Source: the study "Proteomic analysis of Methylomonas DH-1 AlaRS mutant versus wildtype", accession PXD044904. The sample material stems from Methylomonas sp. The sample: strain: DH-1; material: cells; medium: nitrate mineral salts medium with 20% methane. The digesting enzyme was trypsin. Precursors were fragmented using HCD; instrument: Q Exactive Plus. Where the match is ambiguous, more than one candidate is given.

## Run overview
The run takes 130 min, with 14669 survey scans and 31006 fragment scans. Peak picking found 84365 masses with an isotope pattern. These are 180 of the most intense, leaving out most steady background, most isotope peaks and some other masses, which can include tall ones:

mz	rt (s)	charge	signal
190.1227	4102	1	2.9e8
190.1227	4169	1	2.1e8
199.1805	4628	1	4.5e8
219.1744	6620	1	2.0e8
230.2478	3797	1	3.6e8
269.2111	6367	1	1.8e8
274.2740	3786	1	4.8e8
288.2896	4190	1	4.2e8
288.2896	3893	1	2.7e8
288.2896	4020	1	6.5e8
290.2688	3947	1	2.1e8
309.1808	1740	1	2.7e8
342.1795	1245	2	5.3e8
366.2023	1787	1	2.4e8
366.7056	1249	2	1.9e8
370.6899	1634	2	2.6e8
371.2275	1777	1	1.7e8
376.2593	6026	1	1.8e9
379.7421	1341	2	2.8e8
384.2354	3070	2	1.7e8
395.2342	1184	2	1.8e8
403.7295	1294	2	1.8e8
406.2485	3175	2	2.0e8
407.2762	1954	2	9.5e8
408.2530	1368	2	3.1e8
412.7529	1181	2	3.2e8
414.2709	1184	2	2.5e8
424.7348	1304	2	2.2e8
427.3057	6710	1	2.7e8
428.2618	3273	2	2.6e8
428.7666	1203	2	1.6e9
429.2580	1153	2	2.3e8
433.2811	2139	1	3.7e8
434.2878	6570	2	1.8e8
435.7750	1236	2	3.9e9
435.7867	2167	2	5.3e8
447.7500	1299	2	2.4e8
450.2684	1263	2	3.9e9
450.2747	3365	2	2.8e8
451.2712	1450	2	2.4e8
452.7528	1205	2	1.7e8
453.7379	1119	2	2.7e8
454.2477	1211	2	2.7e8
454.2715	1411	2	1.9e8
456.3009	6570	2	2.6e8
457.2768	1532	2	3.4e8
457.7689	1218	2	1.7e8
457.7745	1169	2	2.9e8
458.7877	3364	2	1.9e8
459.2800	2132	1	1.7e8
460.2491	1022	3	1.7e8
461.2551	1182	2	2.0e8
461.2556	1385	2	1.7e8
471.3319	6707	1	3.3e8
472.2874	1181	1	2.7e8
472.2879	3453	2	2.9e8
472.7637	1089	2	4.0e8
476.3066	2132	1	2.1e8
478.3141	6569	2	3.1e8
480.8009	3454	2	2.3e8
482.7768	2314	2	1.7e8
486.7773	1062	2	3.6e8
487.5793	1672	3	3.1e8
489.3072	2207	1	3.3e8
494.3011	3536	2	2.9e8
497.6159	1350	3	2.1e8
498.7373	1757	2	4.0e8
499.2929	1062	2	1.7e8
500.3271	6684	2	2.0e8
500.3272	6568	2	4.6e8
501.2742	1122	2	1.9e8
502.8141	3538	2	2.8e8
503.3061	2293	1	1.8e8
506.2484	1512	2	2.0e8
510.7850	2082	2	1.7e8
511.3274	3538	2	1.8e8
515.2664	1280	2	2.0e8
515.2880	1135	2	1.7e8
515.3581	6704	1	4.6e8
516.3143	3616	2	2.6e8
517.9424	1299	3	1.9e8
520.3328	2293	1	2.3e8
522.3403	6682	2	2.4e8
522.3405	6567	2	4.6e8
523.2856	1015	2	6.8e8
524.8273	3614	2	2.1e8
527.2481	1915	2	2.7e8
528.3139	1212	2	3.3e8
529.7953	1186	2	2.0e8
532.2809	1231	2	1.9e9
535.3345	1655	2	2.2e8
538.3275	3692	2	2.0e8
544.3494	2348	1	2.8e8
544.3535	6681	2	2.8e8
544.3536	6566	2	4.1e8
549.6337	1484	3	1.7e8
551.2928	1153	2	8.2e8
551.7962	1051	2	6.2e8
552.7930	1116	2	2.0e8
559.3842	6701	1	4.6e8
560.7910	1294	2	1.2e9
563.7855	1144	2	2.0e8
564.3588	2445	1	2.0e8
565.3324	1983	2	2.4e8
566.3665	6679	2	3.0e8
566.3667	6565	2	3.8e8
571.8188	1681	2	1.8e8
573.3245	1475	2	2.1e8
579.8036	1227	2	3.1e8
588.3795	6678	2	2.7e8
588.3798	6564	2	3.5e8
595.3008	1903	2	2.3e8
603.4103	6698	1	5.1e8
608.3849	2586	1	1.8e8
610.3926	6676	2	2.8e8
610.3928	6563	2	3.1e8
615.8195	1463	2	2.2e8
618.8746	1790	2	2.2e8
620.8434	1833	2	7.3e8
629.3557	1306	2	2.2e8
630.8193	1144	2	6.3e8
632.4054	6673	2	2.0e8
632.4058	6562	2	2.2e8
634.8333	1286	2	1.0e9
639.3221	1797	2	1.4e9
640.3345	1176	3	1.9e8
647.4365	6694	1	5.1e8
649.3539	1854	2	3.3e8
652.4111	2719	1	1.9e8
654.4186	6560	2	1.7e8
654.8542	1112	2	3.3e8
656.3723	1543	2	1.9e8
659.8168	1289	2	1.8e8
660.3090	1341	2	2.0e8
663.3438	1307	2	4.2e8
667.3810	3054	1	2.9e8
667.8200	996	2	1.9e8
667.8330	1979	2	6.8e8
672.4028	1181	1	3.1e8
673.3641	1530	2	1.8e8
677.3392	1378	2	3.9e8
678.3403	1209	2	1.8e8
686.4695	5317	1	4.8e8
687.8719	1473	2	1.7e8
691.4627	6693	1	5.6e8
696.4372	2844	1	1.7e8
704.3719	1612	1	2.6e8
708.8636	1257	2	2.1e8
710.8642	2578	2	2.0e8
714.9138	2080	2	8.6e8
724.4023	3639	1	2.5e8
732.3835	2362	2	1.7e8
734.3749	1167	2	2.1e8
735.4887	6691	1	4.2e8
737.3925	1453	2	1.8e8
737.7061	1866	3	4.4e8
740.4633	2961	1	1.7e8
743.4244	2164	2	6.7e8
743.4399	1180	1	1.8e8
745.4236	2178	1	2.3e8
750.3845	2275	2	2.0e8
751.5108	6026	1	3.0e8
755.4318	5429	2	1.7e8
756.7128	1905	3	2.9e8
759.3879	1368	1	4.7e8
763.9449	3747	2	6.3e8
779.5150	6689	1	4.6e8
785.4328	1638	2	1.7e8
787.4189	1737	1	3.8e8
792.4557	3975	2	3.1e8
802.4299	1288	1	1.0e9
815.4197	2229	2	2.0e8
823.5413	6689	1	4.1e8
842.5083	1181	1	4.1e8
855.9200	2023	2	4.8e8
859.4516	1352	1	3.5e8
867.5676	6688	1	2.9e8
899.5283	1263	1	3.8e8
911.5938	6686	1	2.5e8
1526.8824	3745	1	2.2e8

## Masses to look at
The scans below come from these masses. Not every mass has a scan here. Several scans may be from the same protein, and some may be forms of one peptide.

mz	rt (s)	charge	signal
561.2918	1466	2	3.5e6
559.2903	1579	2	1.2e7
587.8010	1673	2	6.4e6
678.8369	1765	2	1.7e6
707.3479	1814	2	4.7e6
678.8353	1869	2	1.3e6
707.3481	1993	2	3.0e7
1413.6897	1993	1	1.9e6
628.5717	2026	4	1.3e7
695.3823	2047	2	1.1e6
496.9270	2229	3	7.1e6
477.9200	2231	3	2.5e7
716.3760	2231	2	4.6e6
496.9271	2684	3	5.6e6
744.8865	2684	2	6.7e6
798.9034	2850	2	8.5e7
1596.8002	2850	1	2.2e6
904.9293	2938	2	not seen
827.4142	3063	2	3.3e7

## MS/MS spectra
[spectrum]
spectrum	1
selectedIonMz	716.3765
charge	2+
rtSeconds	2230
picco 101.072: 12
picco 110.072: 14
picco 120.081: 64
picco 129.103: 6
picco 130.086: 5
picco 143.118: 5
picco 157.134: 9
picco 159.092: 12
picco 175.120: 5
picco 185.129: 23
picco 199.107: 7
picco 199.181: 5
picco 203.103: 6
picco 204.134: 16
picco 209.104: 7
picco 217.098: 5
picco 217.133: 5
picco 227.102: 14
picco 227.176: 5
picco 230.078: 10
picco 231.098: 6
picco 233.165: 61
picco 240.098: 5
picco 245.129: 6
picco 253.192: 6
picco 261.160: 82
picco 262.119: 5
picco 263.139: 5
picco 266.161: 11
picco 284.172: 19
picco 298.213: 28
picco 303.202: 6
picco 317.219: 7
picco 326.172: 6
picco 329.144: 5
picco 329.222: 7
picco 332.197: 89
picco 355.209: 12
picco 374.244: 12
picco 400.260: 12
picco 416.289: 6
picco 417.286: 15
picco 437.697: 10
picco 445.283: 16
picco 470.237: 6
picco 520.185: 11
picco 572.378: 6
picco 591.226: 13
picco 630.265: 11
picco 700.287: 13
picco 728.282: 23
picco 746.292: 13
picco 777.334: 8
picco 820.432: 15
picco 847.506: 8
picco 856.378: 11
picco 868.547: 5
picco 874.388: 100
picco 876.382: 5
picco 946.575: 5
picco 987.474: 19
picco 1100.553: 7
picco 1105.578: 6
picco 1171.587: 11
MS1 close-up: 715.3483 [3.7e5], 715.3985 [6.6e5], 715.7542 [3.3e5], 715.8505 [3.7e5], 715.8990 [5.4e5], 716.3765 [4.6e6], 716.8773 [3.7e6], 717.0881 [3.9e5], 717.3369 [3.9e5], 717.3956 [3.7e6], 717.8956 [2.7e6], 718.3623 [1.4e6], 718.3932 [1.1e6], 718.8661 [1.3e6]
Peak annotations: 110.07 = H immonium; 120.08 = F immonium; 129.10 = y1-H2O; 130.09 = y1-NH3; 157.13 = internal LA-CO; 185.13 = internal LA; 199.18 = internal LL-CO; 209.10 = internal AH; 217.13 = internal PF-CO; 227.18 = internal LL; 233.17 = a2; 245.13 = internal PF; 261.16 = b2; 266.16 = y2-H2O; 284.17 = y2; 298.21 = internal LAL; 332.20 = b3; 355.21 = y3; 417.29 = a4; 437.70 = y7++; 445.28 = b4; 470.24 = y4; 520.19 = internal PFC[+57.0215]D; 591.23 = internal PFC[+57.0215]DA; 630.27 = y5; 728.28 = internal PFC[+57.0215]DAH; 777.33 = y6; 856.38 = y7-H2O; 874.39 = y7; 987.47 = y8; 1100.55 = y9; 1171.59 = y10
ID: FLALLPFC[+57.0215]DAHK
How sure: very high, 99%
Protein: Small ribosomal subunit protein bS18 (rpsR, A0A177NJK0, Methylomonas koyamae)

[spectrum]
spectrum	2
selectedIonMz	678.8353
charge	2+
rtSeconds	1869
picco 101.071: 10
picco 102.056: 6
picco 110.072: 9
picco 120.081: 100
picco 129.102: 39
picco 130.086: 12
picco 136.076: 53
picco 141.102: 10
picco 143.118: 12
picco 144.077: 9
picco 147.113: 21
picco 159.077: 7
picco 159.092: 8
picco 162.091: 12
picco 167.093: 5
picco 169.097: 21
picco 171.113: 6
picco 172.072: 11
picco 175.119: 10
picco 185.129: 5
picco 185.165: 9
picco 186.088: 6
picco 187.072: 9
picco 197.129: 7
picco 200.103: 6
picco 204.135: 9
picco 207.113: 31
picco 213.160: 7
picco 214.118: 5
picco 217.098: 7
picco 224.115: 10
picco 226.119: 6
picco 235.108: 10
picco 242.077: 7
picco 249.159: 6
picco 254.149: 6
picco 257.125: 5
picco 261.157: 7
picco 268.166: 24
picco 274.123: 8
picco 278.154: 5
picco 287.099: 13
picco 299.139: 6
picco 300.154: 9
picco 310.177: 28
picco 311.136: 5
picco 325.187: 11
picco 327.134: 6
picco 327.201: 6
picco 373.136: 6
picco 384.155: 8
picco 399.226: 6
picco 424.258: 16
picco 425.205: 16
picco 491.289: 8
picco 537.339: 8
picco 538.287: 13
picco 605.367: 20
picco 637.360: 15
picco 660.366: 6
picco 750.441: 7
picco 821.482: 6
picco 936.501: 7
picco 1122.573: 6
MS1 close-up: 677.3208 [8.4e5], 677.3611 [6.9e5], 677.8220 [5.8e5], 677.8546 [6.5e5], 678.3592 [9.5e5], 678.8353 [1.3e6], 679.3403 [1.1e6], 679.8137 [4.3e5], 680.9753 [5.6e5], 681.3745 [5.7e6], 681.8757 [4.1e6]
Peak annotations: 102.06 = E immonium; 120.08 = F immonium; 129.10 = y1-H2O; 130.09 = y1-NH3; 136.08 = Y immonium; 147.11 = y1; 159.08 = internal GE-CO; 185.13 = internal AI; 185.17 = internal IV-CO; 187.07 = internal GE; 207.11 = a2; 213.16 = internal IV; 217.10 = b2-H2O; 235.11 = b2; 274.12 = b3-H2O; 300.15 = internal DAI; 310.18 = y2; 373.14 = internal GEDA; 399.23 = internal DAIV; 425.21 = y3; 538.29 = y4; 637.36 = y5; 750.44 = y6; 821.48 = y7; 936.50 = y8; 1122.57 = y10
ID: FSGEDAIVIDYK
How sure: very high, 99%
Protein: Small ribosomal subunit protein bS18 (rpsR, A0A177NJK0, Methylomonas koyamae)

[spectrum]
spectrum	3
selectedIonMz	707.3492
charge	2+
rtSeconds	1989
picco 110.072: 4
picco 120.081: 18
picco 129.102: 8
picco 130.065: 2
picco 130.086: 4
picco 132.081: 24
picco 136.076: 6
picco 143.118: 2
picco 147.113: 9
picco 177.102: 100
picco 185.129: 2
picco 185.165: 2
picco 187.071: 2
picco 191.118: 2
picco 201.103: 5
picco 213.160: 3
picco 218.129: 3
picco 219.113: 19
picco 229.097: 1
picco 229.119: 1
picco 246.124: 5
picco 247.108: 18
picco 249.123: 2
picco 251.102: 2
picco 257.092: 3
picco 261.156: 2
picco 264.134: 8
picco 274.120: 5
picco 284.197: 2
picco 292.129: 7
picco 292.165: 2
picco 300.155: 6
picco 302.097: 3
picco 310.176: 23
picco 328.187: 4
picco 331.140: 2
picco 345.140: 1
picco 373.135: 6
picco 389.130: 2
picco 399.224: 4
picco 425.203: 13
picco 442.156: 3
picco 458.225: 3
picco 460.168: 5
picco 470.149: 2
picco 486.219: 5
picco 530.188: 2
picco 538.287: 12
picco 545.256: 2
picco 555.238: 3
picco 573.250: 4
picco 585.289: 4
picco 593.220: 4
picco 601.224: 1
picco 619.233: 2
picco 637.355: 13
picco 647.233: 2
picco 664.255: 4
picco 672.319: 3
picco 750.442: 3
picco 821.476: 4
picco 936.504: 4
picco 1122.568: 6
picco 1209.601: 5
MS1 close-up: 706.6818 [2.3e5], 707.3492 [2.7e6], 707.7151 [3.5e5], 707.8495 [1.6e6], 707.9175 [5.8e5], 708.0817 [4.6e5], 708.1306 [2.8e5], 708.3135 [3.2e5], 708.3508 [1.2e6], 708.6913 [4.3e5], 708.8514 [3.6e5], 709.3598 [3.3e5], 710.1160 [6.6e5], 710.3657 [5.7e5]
Relative to scan 2, this peptide measures about 57.03 Da heavier. The peaks in common include scan 2's y2, y3, y4, y5, y6, y7, y8 and y10. Shifted by that mass: that scan's b2 to 292.13.
Peak annotations: 120.08 = F immonium; 129.10 = y1-H2O; 130.09 = y1-NH3; 136.08 = Y immonium; 147.11 = y1; 177.10 = a1; 185.13 = internal AI; 185.17 = internal IV-CO; 187.07 = internal GE; 213.16 = internal IV; 229.12 = internal ID; 264.13 = a2; 274.12 = b2-H2O; 284.20 = internal AIV; 292.13 = b2; 292.17 = y2-H2O; 300.16 = internal DAI; 302.10 = internal GED; 310.18 = y2; 328.19 = internal VID; 331.14 = b3-H2O; 373.14 = internal GEDA; 389.13 = internal SGED; 399.22 = internal DAIV; 425.20 = y3; 538.29 = y4; 593.22 = b5; 637.36 = y5; 664.26 = b6; 750.44 = y6; 821.48 = y7; 936.50 = y8; 1122.57 = y10; 1209.60 = y11
ID: [+57.0215]-FSGEDAIVIDYK
How sure: high, 85%
Alternative assignments: none of these (very low, 15%)
Protein: Small ribosomal subunit protein bS18 (rpsR, A0A177NJK0, Methylomonas koyamae)

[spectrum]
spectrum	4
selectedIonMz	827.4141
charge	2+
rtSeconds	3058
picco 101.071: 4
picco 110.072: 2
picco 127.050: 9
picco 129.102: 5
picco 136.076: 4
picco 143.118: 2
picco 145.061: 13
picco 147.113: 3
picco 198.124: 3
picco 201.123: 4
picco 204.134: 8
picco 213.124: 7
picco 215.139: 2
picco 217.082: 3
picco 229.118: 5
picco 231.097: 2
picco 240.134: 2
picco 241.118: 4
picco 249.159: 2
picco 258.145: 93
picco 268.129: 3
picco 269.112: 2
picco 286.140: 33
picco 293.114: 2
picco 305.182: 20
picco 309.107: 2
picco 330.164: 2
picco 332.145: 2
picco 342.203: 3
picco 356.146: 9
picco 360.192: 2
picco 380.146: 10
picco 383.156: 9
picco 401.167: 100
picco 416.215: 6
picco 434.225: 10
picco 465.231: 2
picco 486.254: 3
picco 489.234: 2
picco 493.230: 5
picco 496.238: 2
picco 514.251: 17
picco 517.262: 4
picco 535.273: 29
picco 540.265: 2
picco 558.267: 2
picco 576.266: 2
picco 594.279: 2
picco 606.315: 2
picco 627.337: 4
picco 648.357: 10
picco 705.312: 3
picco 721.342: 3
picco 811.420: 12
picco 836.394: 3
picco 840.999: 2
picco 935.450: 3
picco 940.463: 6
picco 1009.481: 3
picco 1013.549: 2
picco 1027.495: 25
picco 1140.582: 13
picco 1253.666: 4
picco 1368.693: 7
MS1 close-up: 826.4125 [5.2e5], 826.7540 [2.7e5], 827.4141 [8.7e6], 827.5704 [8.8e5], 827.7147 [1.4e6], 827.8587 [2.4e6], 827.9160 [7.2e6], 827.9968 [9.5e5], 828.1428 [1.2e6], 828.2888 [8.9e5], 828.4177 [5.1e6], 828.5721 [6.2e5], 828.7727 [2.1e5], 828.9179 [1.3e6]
Peak annotations: 129.10 = y1-H2O; 136.08 = Y immonium; 145.06 = a1; 147.11 = y1; 201.12 = internal LS; 204.13 = y2; 215.14 = internal IT; 217.08 = internal SE; 229.12 = internal LD; 231.10 = internal TE; 258.15 = a2; 268.13 = b2-H2O; 286.14 = b2; 293.11 = internal EY; 305.18 = y3; 330.16 = internal LSE; 332.15 = internal TET; 342.20 = internal LDL; 380.15 = internal SEY; 383.16 = b3-H2O; 401.17 = b3; 416.22 = y4-H2O; 434.23 = y4; 486.25 = a4; 493.23 = internal LSEY; 496.24 = b4-H2O; 514.25 = b4; 517.26 = y5-H2O; 535.27 = y5; 627.34 = b5; 648.36 = y6; 811.42 = y7; 940.46 = y8; 1009.48 = y9-H2O; 1027.50 = y9; 1140.58 = y10; 1253.67 = y11; 1368.69 = y12
ID: [+57.0215]-DLDLLSEYITETGK
How sure: low, 50%
Alternative assignments: D[+57.0215]LDLLSEYITETGK (very low, 15%); none of these (very low, 35%)
These differ only in where the modification sits.
Protein: Small ribosomal subunit protein bS18 (rpsR, A0A177NJK0, Methylomonas koyamae), if the peptide is right

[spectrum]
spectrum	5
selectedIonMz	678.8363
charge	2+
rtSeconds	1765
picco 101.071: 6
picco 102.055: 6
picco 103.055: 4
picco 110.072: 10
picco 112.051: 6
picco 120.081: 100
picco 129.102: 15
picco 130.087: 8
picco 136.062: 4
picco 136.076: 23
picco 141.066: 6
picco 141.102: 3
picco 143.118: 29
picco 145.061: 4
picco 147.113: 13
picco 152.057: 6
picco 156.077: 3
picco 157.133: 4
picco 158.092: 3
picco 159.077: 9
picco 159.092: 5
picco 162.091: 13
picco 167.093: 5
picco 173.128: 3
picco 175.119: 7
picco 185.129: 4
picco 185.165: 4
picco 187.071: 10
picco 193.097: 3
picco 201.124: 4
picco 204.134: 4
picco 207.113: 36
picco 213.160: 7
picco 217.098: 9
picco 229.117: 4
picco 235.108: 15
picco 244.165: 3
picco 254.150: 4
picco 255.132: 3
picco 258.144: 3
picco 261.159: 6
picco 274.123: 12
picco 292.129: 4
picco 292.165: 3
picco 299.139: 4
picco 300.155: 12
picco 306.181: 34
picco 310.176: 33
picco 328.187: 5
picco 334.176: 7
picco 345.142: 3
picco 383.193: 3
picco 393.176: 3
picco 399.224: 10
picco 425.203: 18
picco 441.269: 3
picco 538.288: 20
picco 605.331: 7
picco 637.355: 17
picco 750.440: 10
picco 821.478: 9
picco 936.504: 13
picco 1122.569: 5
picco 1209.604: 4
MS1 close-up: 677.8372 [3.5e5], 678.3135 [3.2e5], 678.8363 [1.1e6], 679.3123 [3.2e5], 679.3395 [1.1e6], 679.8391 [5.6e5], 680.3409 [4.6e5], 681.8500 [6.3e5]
The same precursor as scan 2, but 2 min earlier. The peaks in common include that scan's y2, y3, y4, y5, y6, y7, y8 and y10.
Peak annotations: 102.06 = E immonium; 120.08 = F immonium; 129.10 = y1-H2O; 130.09 = y1-NH3; 136.08 = Y immonium; 145.06 = internal SG; 147.11 = y1; 157.13 = internal AI-CO; 159.08 = internal GE-CO; 185.13 = internal AI; 185.17 = internal IV-CO; 187.07 = internal GE; 201.12 = internal ID-CO; 207.11 = a2; 213.16 = internal IV; 217.10 = b2-H2O; 229.12 = internal ID; 235.11 = b2; 292.13 = b3; 292.17 = y2-H2O; 300.16 = internal DAI; 310.18 = y2; 328.19 = internal VID; 399.22 = internal DAIV; 425.20 = y3; 441.27 = internal IVID; 538.29 = y4; 637.36 = y5; 750.44 = y6; 821.48 = y7; 936.50 = y8; 1122.57 = y10; 1209.60 = y11
ID: FSGEDAIVIDYK
How sure: very high, 99%
Protein: Small ribosomal subunit protein bS18 (rpsR, A0A177NJK0, Methylomonas koyamae)

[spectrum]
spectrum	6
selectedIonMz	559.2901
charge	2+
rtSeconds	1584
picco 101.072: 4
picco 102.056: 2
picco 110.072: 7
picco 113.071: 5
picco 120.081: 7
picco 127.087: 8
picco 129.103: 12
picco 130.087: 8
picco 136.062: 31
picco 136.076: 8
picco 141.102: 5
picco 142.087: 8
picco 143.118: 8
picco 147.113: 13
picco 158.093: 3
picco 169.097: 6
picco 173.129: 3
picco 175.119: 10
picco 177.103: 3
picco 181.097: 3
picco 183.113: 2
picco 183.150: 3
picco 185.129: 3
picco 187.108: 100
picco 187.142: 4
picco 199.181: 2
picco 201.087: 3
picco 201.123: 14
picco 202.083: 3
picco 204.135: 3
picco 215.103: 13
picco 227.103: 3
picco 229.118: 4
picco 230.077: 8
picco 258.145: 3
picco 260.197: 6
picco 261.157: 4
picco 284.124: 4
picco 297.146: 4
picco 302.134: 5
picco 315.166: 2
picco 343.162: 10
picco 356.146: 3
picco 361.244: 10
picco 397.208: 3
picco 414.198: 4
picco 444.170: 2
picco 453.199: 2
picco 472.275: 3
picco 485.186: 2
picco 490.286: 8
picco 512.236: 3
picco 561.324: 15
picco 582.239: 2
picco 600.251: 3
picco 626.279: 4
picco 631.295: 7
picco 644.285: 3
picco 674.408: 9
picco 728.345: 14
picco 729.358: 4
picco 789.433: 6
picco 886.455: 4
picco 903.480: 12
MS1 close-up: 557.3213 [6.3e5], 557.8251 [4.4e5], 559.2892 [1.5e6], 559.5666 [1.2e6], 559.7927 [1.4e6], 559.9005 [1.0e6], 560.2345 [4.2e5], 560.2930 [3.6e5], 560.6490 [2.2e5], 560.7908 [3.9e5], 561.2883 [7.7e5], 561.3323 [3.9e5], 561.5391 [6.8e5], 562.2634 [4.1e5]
Peak annotations: 102.06 = E immonium; 129.10 = y1-H2O; 130.09 = y1-NH3; 147.11 = y1; 185.13 = internal LA; 187.11 = a2; 201.09 = internal AE; 201.12 = internal DL-CO; 202.08 = internal ND-CO; 215.10 = b2; 229.12 = internal DL; 230.08 = internal ND; 260.20 = y2; 284.12 = internal AET-H2O; 302.13 = internal AET; 343.16 = internal NDL; 361.24 = y3; 414.20 = internal NDLA; 444.17 = b4; 472.28 = y4-H2O; 490.29 = y4; 561.32 = y5; 674.41 = y6; 789.43 = y7; 886.46 = y8-NH3; 903.48 = y8
ID: DVNDLAETIK
How sure: very high, 99%
Protein: Acetolactate synthase (A1356_10905, A0AA91DD40, Methylomonas koyamae)

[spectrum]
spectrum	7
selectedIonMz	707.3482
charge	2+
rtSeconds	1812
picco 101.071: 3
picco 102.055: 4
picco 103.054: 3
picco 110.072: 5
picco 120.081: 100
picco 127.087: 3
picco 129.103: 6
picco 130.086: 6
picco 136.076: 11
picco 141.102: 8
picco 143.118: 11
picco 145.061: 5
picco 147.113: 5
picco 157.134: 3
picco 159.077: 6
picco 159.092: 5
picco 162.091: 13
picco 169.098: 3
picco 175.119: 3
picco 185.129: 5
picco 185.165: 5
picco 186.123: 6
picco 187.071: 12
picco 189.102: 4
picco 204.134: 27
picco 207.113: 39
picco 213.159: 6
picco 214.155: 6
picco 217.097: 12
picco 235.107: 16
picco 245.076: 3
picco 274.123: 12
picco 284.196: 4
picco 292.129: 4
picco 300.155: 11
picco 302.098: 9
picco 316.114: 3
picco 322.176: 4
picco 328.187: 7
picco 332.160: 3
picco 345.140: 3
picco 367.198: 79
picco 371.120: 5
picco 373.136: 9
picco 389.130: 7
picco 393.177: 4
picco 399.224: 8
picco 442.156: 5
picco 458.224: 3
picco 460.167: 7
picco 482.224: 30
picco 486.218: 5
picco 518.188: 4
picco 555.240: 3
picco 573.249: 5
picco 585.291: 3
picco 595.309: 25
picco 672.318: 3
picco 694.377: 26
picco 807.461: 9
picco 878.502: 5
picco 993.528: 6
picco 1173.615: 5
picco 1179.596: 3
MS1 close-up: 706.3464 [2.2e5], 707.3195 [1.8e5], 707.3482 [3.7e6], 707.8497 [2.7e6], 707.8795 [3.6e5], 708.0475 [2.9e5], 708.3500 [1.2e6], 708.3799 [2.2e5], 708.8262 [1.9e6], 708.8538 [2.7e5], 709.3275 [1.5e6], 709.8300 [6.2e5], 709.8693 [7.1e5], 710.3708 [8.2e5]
Peak annotations: 102.06 = E immonium; 120.08 = F immonium; 136.08 = Y immonium; 145.06 = internal SG; 157.13 = internal AI-CO; 159.08 = internal GE-CO; 185.13 = internal AI; 185.17 = internal IV-CO; 186.12 = y1-H2O; 187.07 = internal GE; 204.13 = y1; 207.11 = a2; 213.16 = internal IV; 217.10 = b2-H2O; 235.11 = b2; 245.08 = internal ED; 284.20 = internal AIV; 292.13 = b3; 300.16 = internal DAI; 302.10 = internal GED; 316.11 = internal EDA; 328.19 = internal VID; 367.20 = y2; 373.14 = internal GEDA; 389.13 = internal SGED; 399.22 = internal DAIV; 482.22 = y3; 518.19 = b5-H2O; 595.31 = y4; 694.38 = y5; 807.46 = y6; 878.50 = y7; 993.53 = y8; 1179.60 = y10
ID: FSGEDAIVIDYK[+57.0215]
How sure: very low, 35%
Alternative assignments: FSGEDAIVID[+57.0215]YK (very low, 5%); none of these (low, 60%)
These differ only in where the modification sits.
Protein: Small ribosomal subunit protein bS18 (rpsR, A0A177NJK0, Methylomonas koyamae), if the peptide is right

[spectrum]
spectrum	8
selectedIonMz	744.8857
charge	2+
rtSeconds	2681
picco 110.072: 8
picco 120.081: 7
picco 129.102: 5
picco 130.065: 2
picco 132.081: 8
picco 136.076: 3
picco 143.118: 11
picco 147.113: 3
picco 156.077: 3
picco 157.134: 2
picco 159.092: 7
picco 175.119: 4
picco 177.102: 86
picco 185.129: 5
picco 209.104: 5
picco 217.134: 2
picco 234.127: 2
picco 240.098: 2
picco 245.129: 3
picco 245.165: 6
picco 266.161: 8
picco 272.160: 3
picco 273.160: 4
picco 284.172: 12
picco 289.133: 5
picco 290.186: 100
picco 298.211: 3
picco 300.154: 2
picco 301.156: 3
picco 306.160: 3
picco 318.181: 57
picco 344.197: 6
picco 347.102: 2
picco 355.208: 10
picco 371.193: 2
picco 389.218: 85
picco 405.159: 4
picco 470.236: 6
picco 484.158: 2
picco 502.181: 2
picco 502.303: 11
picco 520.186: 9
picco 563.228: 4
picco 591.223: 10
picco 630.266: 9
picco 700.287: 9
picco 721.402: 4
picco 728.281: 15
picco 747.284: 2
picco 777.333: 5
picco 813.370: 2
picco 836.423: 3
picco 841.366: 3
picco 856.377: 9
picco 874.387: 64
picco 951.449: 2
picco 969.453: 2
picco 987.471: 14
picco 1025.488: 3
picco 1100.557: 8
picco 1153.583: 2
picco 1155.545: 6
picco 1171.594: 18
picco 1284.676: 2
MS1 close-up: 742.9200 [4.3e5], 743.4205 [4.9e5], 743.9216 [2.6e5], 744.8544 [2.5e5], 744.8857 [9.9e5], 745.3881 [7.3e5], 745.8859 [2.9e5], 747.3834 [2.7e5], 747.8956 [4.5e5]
Compared with scan 1, this peptide measures about 57.02 Da heavier. The peaks in common include scan 1's y3, y4, y5, y6, y7, y8, y9 and y10. Shifted by that mass: scan 1's b2 to 318.18, b3 to 389.22, b4 to 502.30.
Peak annotations: 110.07 = H immonium; 120.08 = F immonium; 129.10 = y1-H2O; 147.11 = y1; 157.13 = internal LA-CO; 177.10 = a1; 185.13 = internal LA; 209.10 = internal AH; 217.13 = internal PF-CO; 245.13 = internal PF; 266.16 = y2-H2O; 284.17 = y2; 290.19 = a2; 298.21 = internal LAL; 318.18 = b2; 347.10 = internal C[+57.0215]DA; 355.21 = y3; 389.22 = b3; 405.16 = internal PFC[+57.0215]; 470.24 = y4; 484.16 = internal C[+57.0215]DAH; 502.30 = b4; 520.19 = internal PFC[+57.0215]D; 591.22 = internal PFC[+57.0215]DA; 630.27 = y5; 728.28 = internal PFC[+57.0215]DAH; 777.33 = y6; 856.38 = y7-H2O; 874.39 = y7; 969.45 = y8-H2O; 987.47 = y8; 1100.56 = y9; 1153.58 = y10-H2O; 1171.59 = y10; 1284.68 = y11
ID: [+57.0215]-FLALLPFC[+57.0215]DAHK
How sure: high, 85%
Alternative assignments: none of these (very low, 15%)
Protein: Small ribosomal subunit protein bS18 (rpsR, A0A177NJK0, Methylomonas koyamae)

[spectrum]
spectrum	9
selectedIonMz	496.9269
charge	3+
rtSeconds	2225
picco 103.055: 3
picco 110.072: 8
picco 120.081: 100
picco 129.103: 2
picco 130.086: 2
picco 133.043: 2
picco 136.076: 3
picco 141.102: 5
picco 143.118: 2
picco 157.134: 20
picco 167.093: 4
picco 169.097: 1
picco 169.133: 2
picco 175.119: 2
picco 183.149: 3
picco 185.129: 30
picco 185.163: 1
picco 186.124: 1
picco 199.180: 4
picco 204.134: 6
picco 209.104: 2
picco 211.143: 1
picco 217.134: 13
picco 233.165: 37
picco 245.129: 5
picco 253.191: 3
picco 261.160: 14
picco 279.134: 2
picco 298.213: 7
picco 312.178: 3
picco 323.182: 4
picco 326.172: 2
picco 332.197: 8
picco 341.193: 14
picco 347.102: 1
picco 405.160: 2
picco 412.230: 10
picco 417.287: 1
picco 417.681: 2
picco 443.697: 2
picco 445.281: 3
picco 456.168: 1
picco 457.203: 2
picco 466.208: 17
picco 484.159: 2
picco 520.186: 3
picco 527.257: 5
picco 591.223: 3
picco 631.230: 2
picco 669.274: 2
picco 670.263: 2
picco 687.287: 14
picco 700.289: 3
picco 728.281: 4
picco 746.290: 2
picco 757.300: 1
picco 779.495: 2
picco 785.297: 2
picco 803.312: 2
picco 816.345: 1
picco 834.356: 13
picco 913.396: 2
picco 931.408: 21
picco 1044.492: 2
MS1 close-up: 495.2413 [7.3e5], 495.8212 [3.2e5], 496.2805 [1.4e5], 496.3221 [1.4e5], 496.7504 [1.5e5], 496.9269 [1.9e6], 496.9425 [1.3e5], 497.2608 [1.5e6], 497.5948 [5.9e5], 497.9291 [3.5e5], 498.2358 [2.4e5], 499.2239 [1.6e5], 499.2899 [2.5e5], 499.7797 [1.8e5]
Relative to scan 1, this peptide measures about 57.02 Da heavier. Shared peaks include that scan's b2, b3 and b4. Shifted by that mass: that scan's y2 to 341.19, y3 to 412.23, y4 to 527.26, y5 to 687.29, y6 to 834.36.
Peak annotations: 110.07 = H immonium; 120.08 = F immonium; 129.10 = y1-H2O; 130.09 = y1-NH3; 133.04 = C(cam) immonium; 157.13 = internal LA-CO; 183.15 = internal LP-CO; 185.13 = internal LA; 211.14 = internal LP; 217.13 = internal PF-CO; 233.17 = a2; 245.13 = internal PF; 261.16 = b2; 298.21 = internal LAL; 323.18 = y2-H2O; 332.20 = b3; 341.19 = y2; 347.10 = internal C[+57.0215]DA; 405.16 = internal PFC[+57.0215]; 412.23 = y3; 417.29 = a4; 417.68 = y6++; 445.28 = b4; 457.20 = y7-H2O++; 466.21 = y7++; 520.19 = internal PFC[+57.0215]D; 527.26 = y4; 591.22 = internal PFC[+57.0215]DA; 669.27 = y5-H2O; 670.26 = y5-NH3; 687.29 = y5; 785.30 = internal PFC[+57.0215]DAH[+57.0215]; 816.35 = y6-H2O; 834.36 = y6; 913.40 = y7-H2O; 931.41 = y7; 1044.49 = y8
ID: FLALLPFC[+57.0215]DAH[+57.0215]K
How sure: moderate, 65%
Alternative assignments: FLALLPFC[+57.0215]DAHK[+57.0215] (very low, 5%); none of these (very low, 30%)
These differ only in where the modification sits.
Protein: Small ribosomal subunit protein bS18 (rpsR, A0A177NJK0, Methylomonas koyamae), if the peptide is right

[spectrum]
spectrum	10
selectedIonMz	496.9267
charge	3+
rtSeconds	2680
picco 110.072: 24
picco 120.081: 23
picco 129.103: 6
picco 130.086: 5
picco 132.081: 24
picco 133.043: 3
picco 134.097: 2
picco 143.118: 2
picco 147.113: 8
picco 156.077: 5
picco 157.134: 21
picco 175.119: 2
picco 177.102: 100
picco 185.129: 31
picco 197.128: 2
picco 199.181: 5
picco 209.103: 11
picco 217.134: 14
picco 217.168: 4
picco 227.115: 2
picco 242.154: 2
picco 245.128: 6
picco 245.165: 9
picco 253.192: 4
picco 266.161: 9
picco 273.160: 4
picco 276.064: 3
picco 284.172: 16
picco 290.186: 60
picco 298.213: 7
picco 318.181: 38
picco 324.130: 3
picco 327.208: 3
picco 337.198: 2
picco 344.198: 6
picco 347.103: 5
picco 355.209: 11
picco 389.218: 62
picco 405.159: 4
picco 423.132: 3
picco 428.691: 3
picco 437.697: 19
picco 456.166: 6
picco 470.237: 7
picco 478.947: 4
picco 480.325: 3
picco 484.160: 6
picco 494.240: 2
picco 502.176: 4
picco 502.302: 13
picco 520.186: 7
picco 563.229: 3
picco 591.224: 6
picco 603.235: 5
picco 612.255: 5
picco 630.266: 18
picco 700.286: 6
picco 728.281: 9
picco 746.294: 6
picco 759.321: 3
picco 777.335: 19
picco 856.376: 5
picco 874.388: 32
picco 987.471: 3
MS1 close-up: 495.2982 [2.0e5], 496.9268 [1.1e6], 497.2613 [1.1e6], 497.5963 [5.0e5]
The same neutral mass as scan 8, at another charge and at about the same time. Recurring here: that scan's y1, y2, y3, y4, y5, y6, y7 and y8.
Peak annotations: 110.07 = H immonium; 120.08 = F immonium; 129.10 = y1-H2O; 130.09 = y1-NH3; 133.04 = C(cam) immonium; 147.11 = y1; 157.13 = internal LA-CO; 177.10 = a1; 185.13 = internal LA; 209.10 = internal AH; 217.13 = internal PF-CO; 245.13 = internal PF; 266.16 = y2-H2O; 276.06 = internal C[+57.0215]D; 284.17 = y2; 290.19 = a2; 298.21 = internal LAL; 318.18 = b2; 324.13 = internal DAH; 337.20 = y3-H2O; 347.10 = internal C[+57.0215]DA; 355.21 = y3; 389.22 = b3; 405.16 = internal PFC[+57.0215]; 423.13 = internal FC[+57.0215]D; 428.69 = y7-H2O++; 437.70 = y7++; 470.24 = y4; 484.16 = internal C[+57.0215]DAH; 494.24 = y8++; 502.30 = b4; 520.19 = internal PFC[+57.0215]D; 591.22 = internal PFC[+57.0215]DA; 612.26 = y5-H2O; 630.27 = y5; 728.28 = internal PFC[+57.0215]DAH; 759.32 = y6-H2O; 777.34 = y6; 856.38 = y7-H2O; 874.39 = y7; 987.47 = y8
ID: [+57.0215]-FLALLPFC[+57.0215]DAHK
How sure: moderate, 75%
Alternative assignments: none of these (very low, 25%)
Protein: Small ribosomal subunit protein bS18 (rpsR, A0A177NJK0, Methylomonas koyamae), if the peptide is right

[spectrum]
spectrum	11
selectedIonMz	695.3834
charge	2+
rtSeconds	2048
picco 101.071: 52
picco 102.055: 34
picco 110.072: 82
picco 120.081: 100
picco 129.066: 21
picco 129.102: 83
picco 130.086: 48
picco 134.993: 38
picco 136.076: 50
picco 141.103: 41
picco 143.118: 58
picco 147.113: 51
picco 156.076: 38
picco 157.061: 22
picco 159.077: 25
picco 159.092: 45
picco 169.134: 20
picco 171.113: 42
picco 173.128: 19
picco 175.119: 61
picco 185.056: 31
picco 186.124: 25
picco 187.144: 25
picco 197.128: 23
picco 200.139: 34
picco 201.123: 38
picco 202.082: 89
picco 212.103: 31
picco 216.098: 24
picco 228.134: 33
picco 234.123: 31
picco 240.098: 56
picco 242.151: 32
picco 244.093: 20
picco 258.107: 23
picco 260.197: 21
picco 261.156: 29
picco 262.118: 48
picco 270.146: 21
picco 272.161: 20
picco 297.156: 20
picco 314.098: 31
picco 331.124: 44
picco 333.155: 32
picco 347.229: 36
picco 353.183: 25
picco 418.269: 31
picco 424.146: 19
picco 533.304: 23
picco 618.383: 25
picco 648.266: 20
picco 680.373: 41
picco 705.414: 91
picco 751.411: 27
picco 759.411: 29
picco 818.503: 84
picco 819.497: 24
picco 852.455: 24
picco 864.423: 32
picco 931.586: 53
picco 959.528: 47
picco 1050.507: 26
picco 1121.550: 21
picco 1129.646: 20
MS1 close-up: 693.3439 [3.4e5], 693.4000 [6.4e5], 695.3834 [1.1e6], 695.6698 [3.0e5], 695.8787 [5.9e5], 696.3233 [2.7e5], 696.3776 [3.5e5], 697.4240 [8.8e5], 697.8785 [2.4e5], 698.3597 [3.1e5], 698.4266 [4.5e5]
Peak annotations: 101.07 = Q immonium; 102.06 = E immonium; 129.10 = y1-H2O; 130.09 = y1-NH3; 147.11 = y1; 185.06 = b2-NH3; 202.08 = b2; 260.20 = y2; 272.16 = internal SIA; 314.10 = b3-NH3; 331.12 = b3; 347.23 = y3; 418.27 = y4; 618.38 = y6; 705.41 = y7; 818.50 = y8; 931.59 = y9
ID: SNEQLLSSIASLK
How sure: very high, 99%
Protein: Phosphate acetyltransferase (A1356_03550, A0AA91DGB1, Methylomonas koyamae)

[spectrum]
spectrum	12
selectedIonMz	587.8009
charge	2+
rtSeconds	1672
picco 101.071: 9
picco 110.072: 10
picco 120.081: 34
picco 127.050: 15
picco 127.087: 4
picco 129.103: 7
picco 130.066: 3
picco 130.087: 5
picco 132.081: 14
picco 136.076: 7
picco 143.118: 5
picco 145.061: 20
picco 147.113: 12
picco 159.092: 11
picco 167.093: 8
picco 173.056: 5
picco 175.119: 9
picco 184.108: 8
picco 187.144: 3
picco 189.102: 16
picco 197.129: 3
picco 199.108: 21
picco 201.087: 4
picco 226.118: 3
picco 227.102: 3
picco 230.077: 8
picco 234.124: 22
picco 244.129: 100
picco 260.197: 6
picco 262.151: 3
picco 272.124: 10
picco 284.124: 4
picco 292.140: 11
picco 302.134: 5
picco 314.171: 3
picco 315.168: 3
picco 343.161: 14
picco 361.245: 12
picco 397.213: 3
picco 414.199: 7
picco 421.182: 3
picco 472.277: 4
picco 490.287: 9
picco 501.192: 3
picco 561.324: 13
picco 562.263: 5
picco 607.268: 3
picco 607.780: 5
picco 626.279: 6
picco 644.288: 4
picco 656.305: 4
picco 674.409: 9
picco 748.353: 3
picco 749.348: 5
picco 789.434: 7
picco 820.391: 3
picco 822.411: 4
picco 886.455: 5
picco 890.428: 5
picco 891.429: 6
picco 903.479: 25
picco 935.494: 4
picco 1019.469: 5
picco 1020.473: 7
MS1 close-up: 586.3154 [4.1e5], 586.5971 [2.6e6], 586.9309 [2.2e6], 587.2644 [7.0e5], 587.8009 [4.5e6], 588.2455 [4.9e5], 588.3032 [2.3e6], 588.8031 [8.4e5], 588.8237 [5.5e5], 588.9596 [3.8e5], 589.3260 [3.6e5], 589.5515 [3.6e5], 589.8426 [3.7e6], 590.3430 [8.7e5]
Relative to scan 6, the neutral mass is about 57.02 Da heavier. Recurring here: that scan's y1, y2, y3, y4, y5, y6, y7 and y8. Shifted by that mass: scan 6's b2 to 272.12, b4 to 501.19.
Peak annotations: 129.10 = y1-H2O; 130.09 = y1-NH3; 145.06 = a1; 147.11 = y1; 173.06 = b1; 201.09 = internal AE; 230.08 = internal ND; 244.13 = a2; 260.20 = y2; 272.12 = b2; 284.12 = internal AET-H2O; 302.13 = internal AET; 314.17 = internal LAE; 343.16 = internal NDL; 361.25 = y3; 414.20 = internal NDLA; 472.28 = y4-H2O; 490.29 = y4; 501.19 = b4; 561.32 = y5; 674.41 = y6; 789.43 = y7; 886.46 = y8-NH3; 903.48 = y8
ID: [+57.0215]-DVNDLAETIK
How sure: high, 85%
Alternative assignments: none of these (very low, 15%)
Protein: Acetolactate synthase (A1356_10905, A0AA91DD40, Methylomonas koyamae)

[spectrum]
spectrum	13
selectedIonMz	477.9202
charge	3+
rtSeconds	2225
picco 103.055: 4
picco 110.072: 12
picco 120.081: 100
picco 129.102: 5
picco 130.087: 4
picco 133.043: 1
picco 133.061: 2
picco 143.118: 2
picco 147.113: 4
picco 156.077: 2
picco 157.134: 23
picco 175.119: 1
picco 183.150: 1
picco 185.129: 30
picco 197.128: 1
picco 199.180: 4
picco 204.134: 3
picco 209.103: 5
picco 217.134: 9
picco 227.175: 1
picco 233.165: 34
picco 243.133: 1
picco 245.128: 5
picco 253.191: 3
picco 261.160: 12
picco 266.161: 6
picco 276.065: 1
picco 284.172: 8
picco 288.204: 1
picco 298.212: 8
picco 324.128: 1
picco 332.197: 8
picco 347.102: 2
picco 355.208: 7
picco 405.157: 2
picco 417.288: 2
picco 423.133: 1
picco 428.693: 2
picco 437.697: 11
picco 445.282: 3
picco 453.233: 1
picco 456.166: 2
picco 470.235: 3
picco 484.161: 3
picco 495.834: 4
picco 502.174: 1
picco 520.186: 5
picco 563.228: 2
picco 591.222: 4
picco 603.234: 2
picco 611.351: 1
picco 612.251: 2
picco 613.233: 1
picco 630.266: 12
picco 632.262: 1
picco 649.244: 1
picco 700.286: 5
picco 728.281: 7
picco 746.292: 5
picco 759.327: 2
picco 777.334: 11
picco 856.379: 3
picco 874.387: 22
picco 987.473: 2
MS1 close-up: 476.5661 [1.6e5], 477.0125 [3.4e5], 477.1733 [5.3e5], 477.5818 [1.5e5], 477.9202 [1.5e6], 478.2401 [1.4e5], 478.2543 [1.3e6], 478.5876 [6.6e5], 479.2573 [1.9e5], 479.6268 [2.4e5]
Same neutral mass as scan 1, in a different charge state and at about the same time. The peaks in common include that scan's y2, y3, y4, y5, y6, y7, y7++ and y8.
Peak annotations: 110.07 = H immonium; 120.08 = F immonium; 129.10 = y1-H2O; 130.09 = y1-NH3; 133.04 = C(cam) immonium; 147.11 = y1; 157.13 = internal LA-CO; 185.13 = internal LA; 199.18 = internal LL-CO; 209.10 = internal AH; 217.13 = internal PF-CO; 227.18 = internal LL; 233.17 = a2; 245.13 = internal PF; 261.16 = b2; 266.16 = y2-H2O; 276.07 = internal C[+57.0215]D; 284.17 = y2; 298.21 = internal LAL; 324.13 = internal DAH; 332.20 = b3; 347.10 = internal C[+57.0215]DA; 355.21 = y3; 405.16 = internal PFC[+57.0215]; 417.29 = a4; 423.13 = internal FC[+57.0215]D; 428.69 = y7-H2O++; 437.70 = y7++; 445.28 = b4; 470.24 = y4; 484.16 = internal C[+57.0215]DAH; 520.19 = internal PFC[+57.0215]D; 591.22 = internal PFC[+57.0215]DA; 612.25 = y5-H2O; 630.27 = y5; 728.28 = internal PFC[+57.0215]DAH; 759.33 = y6-H2O; 777.33 = y6; 856.38 = y7-H2O; 874.39 = y7; 987.47 = y8
ID: FLALLPFC[+57.0215]DAHK
How sure: very high, 99%
Protein: Small ribosomal subunit protein bS18 (rpsR, A0A177NJK0, Methylomonas koyamae)

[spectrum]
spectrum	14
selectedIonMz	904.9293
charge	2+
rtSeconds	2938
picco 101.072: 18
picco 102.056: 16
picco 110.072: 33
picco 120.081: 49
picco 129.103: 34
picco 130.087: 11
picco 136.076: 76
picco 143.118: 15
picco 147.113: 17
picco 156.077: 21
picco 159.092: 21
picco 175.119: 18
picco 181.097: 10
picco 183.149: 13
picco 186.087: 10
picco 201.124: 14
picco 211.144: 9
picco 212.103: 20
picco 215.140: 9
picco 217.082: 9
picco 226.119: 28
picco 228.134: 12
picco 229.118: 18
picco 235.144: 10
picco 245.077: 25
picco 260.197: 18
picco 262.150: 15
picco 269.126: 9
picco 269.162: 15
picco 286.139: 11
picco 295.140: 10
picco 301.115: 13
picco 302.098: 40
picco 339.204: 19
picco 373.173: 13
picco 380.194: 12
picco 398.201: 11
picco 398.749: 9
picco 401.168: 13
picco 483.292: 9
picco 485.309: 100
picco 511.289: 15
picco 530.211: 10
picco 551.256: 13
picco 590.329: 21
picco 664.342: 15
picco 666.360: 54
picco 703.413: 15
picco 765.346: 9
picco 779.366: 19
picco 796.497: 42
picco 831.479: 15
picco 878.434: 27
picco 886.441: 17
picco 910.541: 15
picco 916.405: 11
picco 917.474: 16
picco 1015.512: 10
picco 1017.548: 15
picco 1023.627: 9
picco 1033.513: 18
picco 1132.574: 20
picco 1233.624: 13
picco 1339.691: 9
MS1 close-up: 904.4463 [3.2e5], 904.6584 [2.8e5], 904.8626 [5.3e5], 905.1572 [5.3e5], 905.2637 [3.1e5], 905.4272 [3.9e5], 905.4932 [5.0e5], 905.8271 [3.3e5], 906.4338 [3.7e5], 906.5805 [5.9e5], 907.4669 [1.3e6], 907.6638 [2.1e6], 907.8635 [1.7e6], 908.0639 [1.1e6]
Peak annotations: 102.06 = E immonium; 110.07 = H immonium; 120.08 = F immonium; 136.08 = Y immonium; 156.08 = y1; 212.10 = internal PGG; 217.08 = a2; 245.08 = b2; 269.16 = y2; 286.14 = internal EGV; 302.10 = b3; 373.17 = a4; 401.17 = b4; 511.29 = internal PGGSVL; 530.21 = b5; 666.36 = y7; 886.44 = y9; 1015.51 = y10-H2O; 1033.51 = y10; 1132.57 = y11
ID: DEGVEFVFGYPGGSVLH
How sure: very high, 99%
Protein: Acetolactate synthase (A1356_10905, A0AA91DD40, Methylomonas koyamae)

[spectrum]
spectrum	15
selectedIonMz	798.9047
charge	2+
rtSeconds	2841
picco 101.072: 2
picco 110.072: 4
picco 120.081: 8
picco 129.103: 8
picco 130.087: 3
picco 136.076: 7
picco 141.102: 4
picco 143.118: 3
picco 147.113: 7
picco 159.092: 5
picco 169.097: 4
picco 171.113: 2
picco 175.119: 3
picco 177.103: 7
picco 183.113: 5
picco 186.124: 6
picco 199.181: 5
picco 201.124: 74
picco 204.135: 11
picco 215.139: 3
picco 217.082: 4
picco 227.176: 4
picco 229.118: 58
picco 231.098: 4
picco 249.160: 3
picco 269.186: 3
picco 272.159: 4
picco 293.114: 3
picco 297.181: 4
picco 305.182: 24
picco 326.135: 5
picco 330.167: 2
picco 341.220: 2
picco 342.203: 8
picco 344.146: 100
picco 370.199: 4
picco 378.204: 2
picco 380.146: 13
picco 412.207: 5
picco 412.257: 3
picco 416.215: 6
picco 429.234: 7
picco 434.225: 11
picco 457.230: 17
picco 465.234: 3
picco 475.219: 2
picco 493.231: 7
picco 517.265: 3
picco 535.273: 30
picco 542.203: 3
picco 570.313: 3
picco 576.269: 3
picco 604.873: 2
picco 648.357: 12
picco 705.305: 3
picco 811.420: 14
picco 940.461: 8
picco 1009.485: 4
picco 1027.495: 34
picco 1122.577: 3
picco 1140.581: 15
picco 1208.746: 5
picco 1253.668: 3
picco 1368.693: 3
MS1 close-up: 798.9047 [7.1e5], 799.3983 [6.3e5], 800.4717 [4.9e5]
Peak annotations: 129.10 = y1-H2O; 130.09 = y1-NH3; 136.08 = Y immonium; 147.11 = y1; 186.12 = y2-H2O; 199.18 = internal LL-CO; 201.12 = a2; 204.14 = y2; 215.14 = internal IT; 217.08 = internal SE; 227.18 = internal LL; 229.12 = b2; 231.10 = internal TE; 293.11 = internal EY; 305.18 = y3; 326.14 = b3-H2O; 330.17 = internal LSE; 342.20 = internal LDL; 344.15 = b3; 378.20 = internal YIT; 380.15 = internal SEY; 416.22 = y4-H2O; 429.23 = a4; 434.23 = y4; 457.23 = b4; 493.23 = internal LSEY; 517.27 = y5-H2O; 535.27 = y5; 570.31 = b5; 648.36 = y6; 811.42 = y7; 940.46 = y8; 1009.49 = y9-H2O; 1027.50 = y9; 1122.58 = y10-H2O; 1140.58 = y10; 1253.67 = y11; 1368.69 = y12
ID: DLDLLSEYITETGK
How sure: very high, 99%
Protein: Small ribosomal subunit protein bS18 (rpsR, A0A177NJK0, Methylomonas koyamae)

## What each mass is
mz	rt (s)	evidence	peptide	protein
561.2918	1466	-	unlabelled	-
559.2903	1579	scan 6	DVNDLAETIK	Acetolactate synthase (A0AA91DD40)
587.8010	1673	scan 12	[+57.0215]-DVNDLAETIK	Acetolactate synthase (A0AA91DD40)
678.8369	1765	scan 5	FSGEDAIVIDYK	rpsR
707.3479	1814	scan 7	FSGEDAIVIDYK[+57.0215] (only a guess)	rpsR, if the peptide is right
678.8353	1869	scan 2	FSGEDAIVIDYK	rpsR
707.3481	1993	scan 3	[+57.0215]-FSGEDAIVIDYK	rpsR
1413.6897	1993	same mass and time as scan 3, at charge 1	[+57.0215]-FSGEDAIVIDYK	rpsR
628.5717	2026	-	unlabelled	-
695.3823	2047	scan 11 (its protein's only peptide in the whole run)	SNEQLLSSIASLK	Phosphate acetyltransferase (A0AA91DGB1) (rests on one peptide)
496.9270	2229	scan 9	FLALLPFC[+57.0215]DAH[+57.0215]K (uncertain)	rpsR, if the peptide is right
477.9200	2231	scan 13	FLALLPFC[+57.0215]DAHK	rpsR
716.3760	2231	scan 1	FLALLPFC[+57.0215]DAHK	rpsR
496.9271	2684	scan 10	[+57.0215]-FLALLPFC[+57.0215]DAHK (uncertain)	rpsR, if the peptide is right
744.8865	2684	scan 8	[+57.0215]-FLALLPFC[+57.0215]DAHK	rpsR
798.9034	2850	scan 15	DLDLLSEYITETGK	rpsR
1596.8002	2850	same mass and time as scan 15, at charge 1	DLDLLSEYITETGK	rpsR
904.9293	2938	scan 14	DEGVEFVFGYPGGSVLH	Acetolactate synthase (A0AA91DD40)
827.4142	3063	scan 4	[+57.0215]-DLDLLSEYITETGK (uncertain)	rpsR, if the peptide is right

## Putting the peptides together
- Scans 1, 2, 3, 5, 8, 13 and 15: 3 peptides of Small ribosomal subunit protein bS18 (rpsR, A0A177NJK0, Methylomonas koyamae). These scans cover residues 14-39 and 65-76 of its 76 residues. Scans 4, 7, 9 and 10 may belong here too.
- Scans 6, 12 and 14: 2 peptides of Acetolactate synthase (A1356_10905, A0AA91DD40, Methylomonas koyamae). These scans cover residues 15-31 and 133-142 of its 578 residues.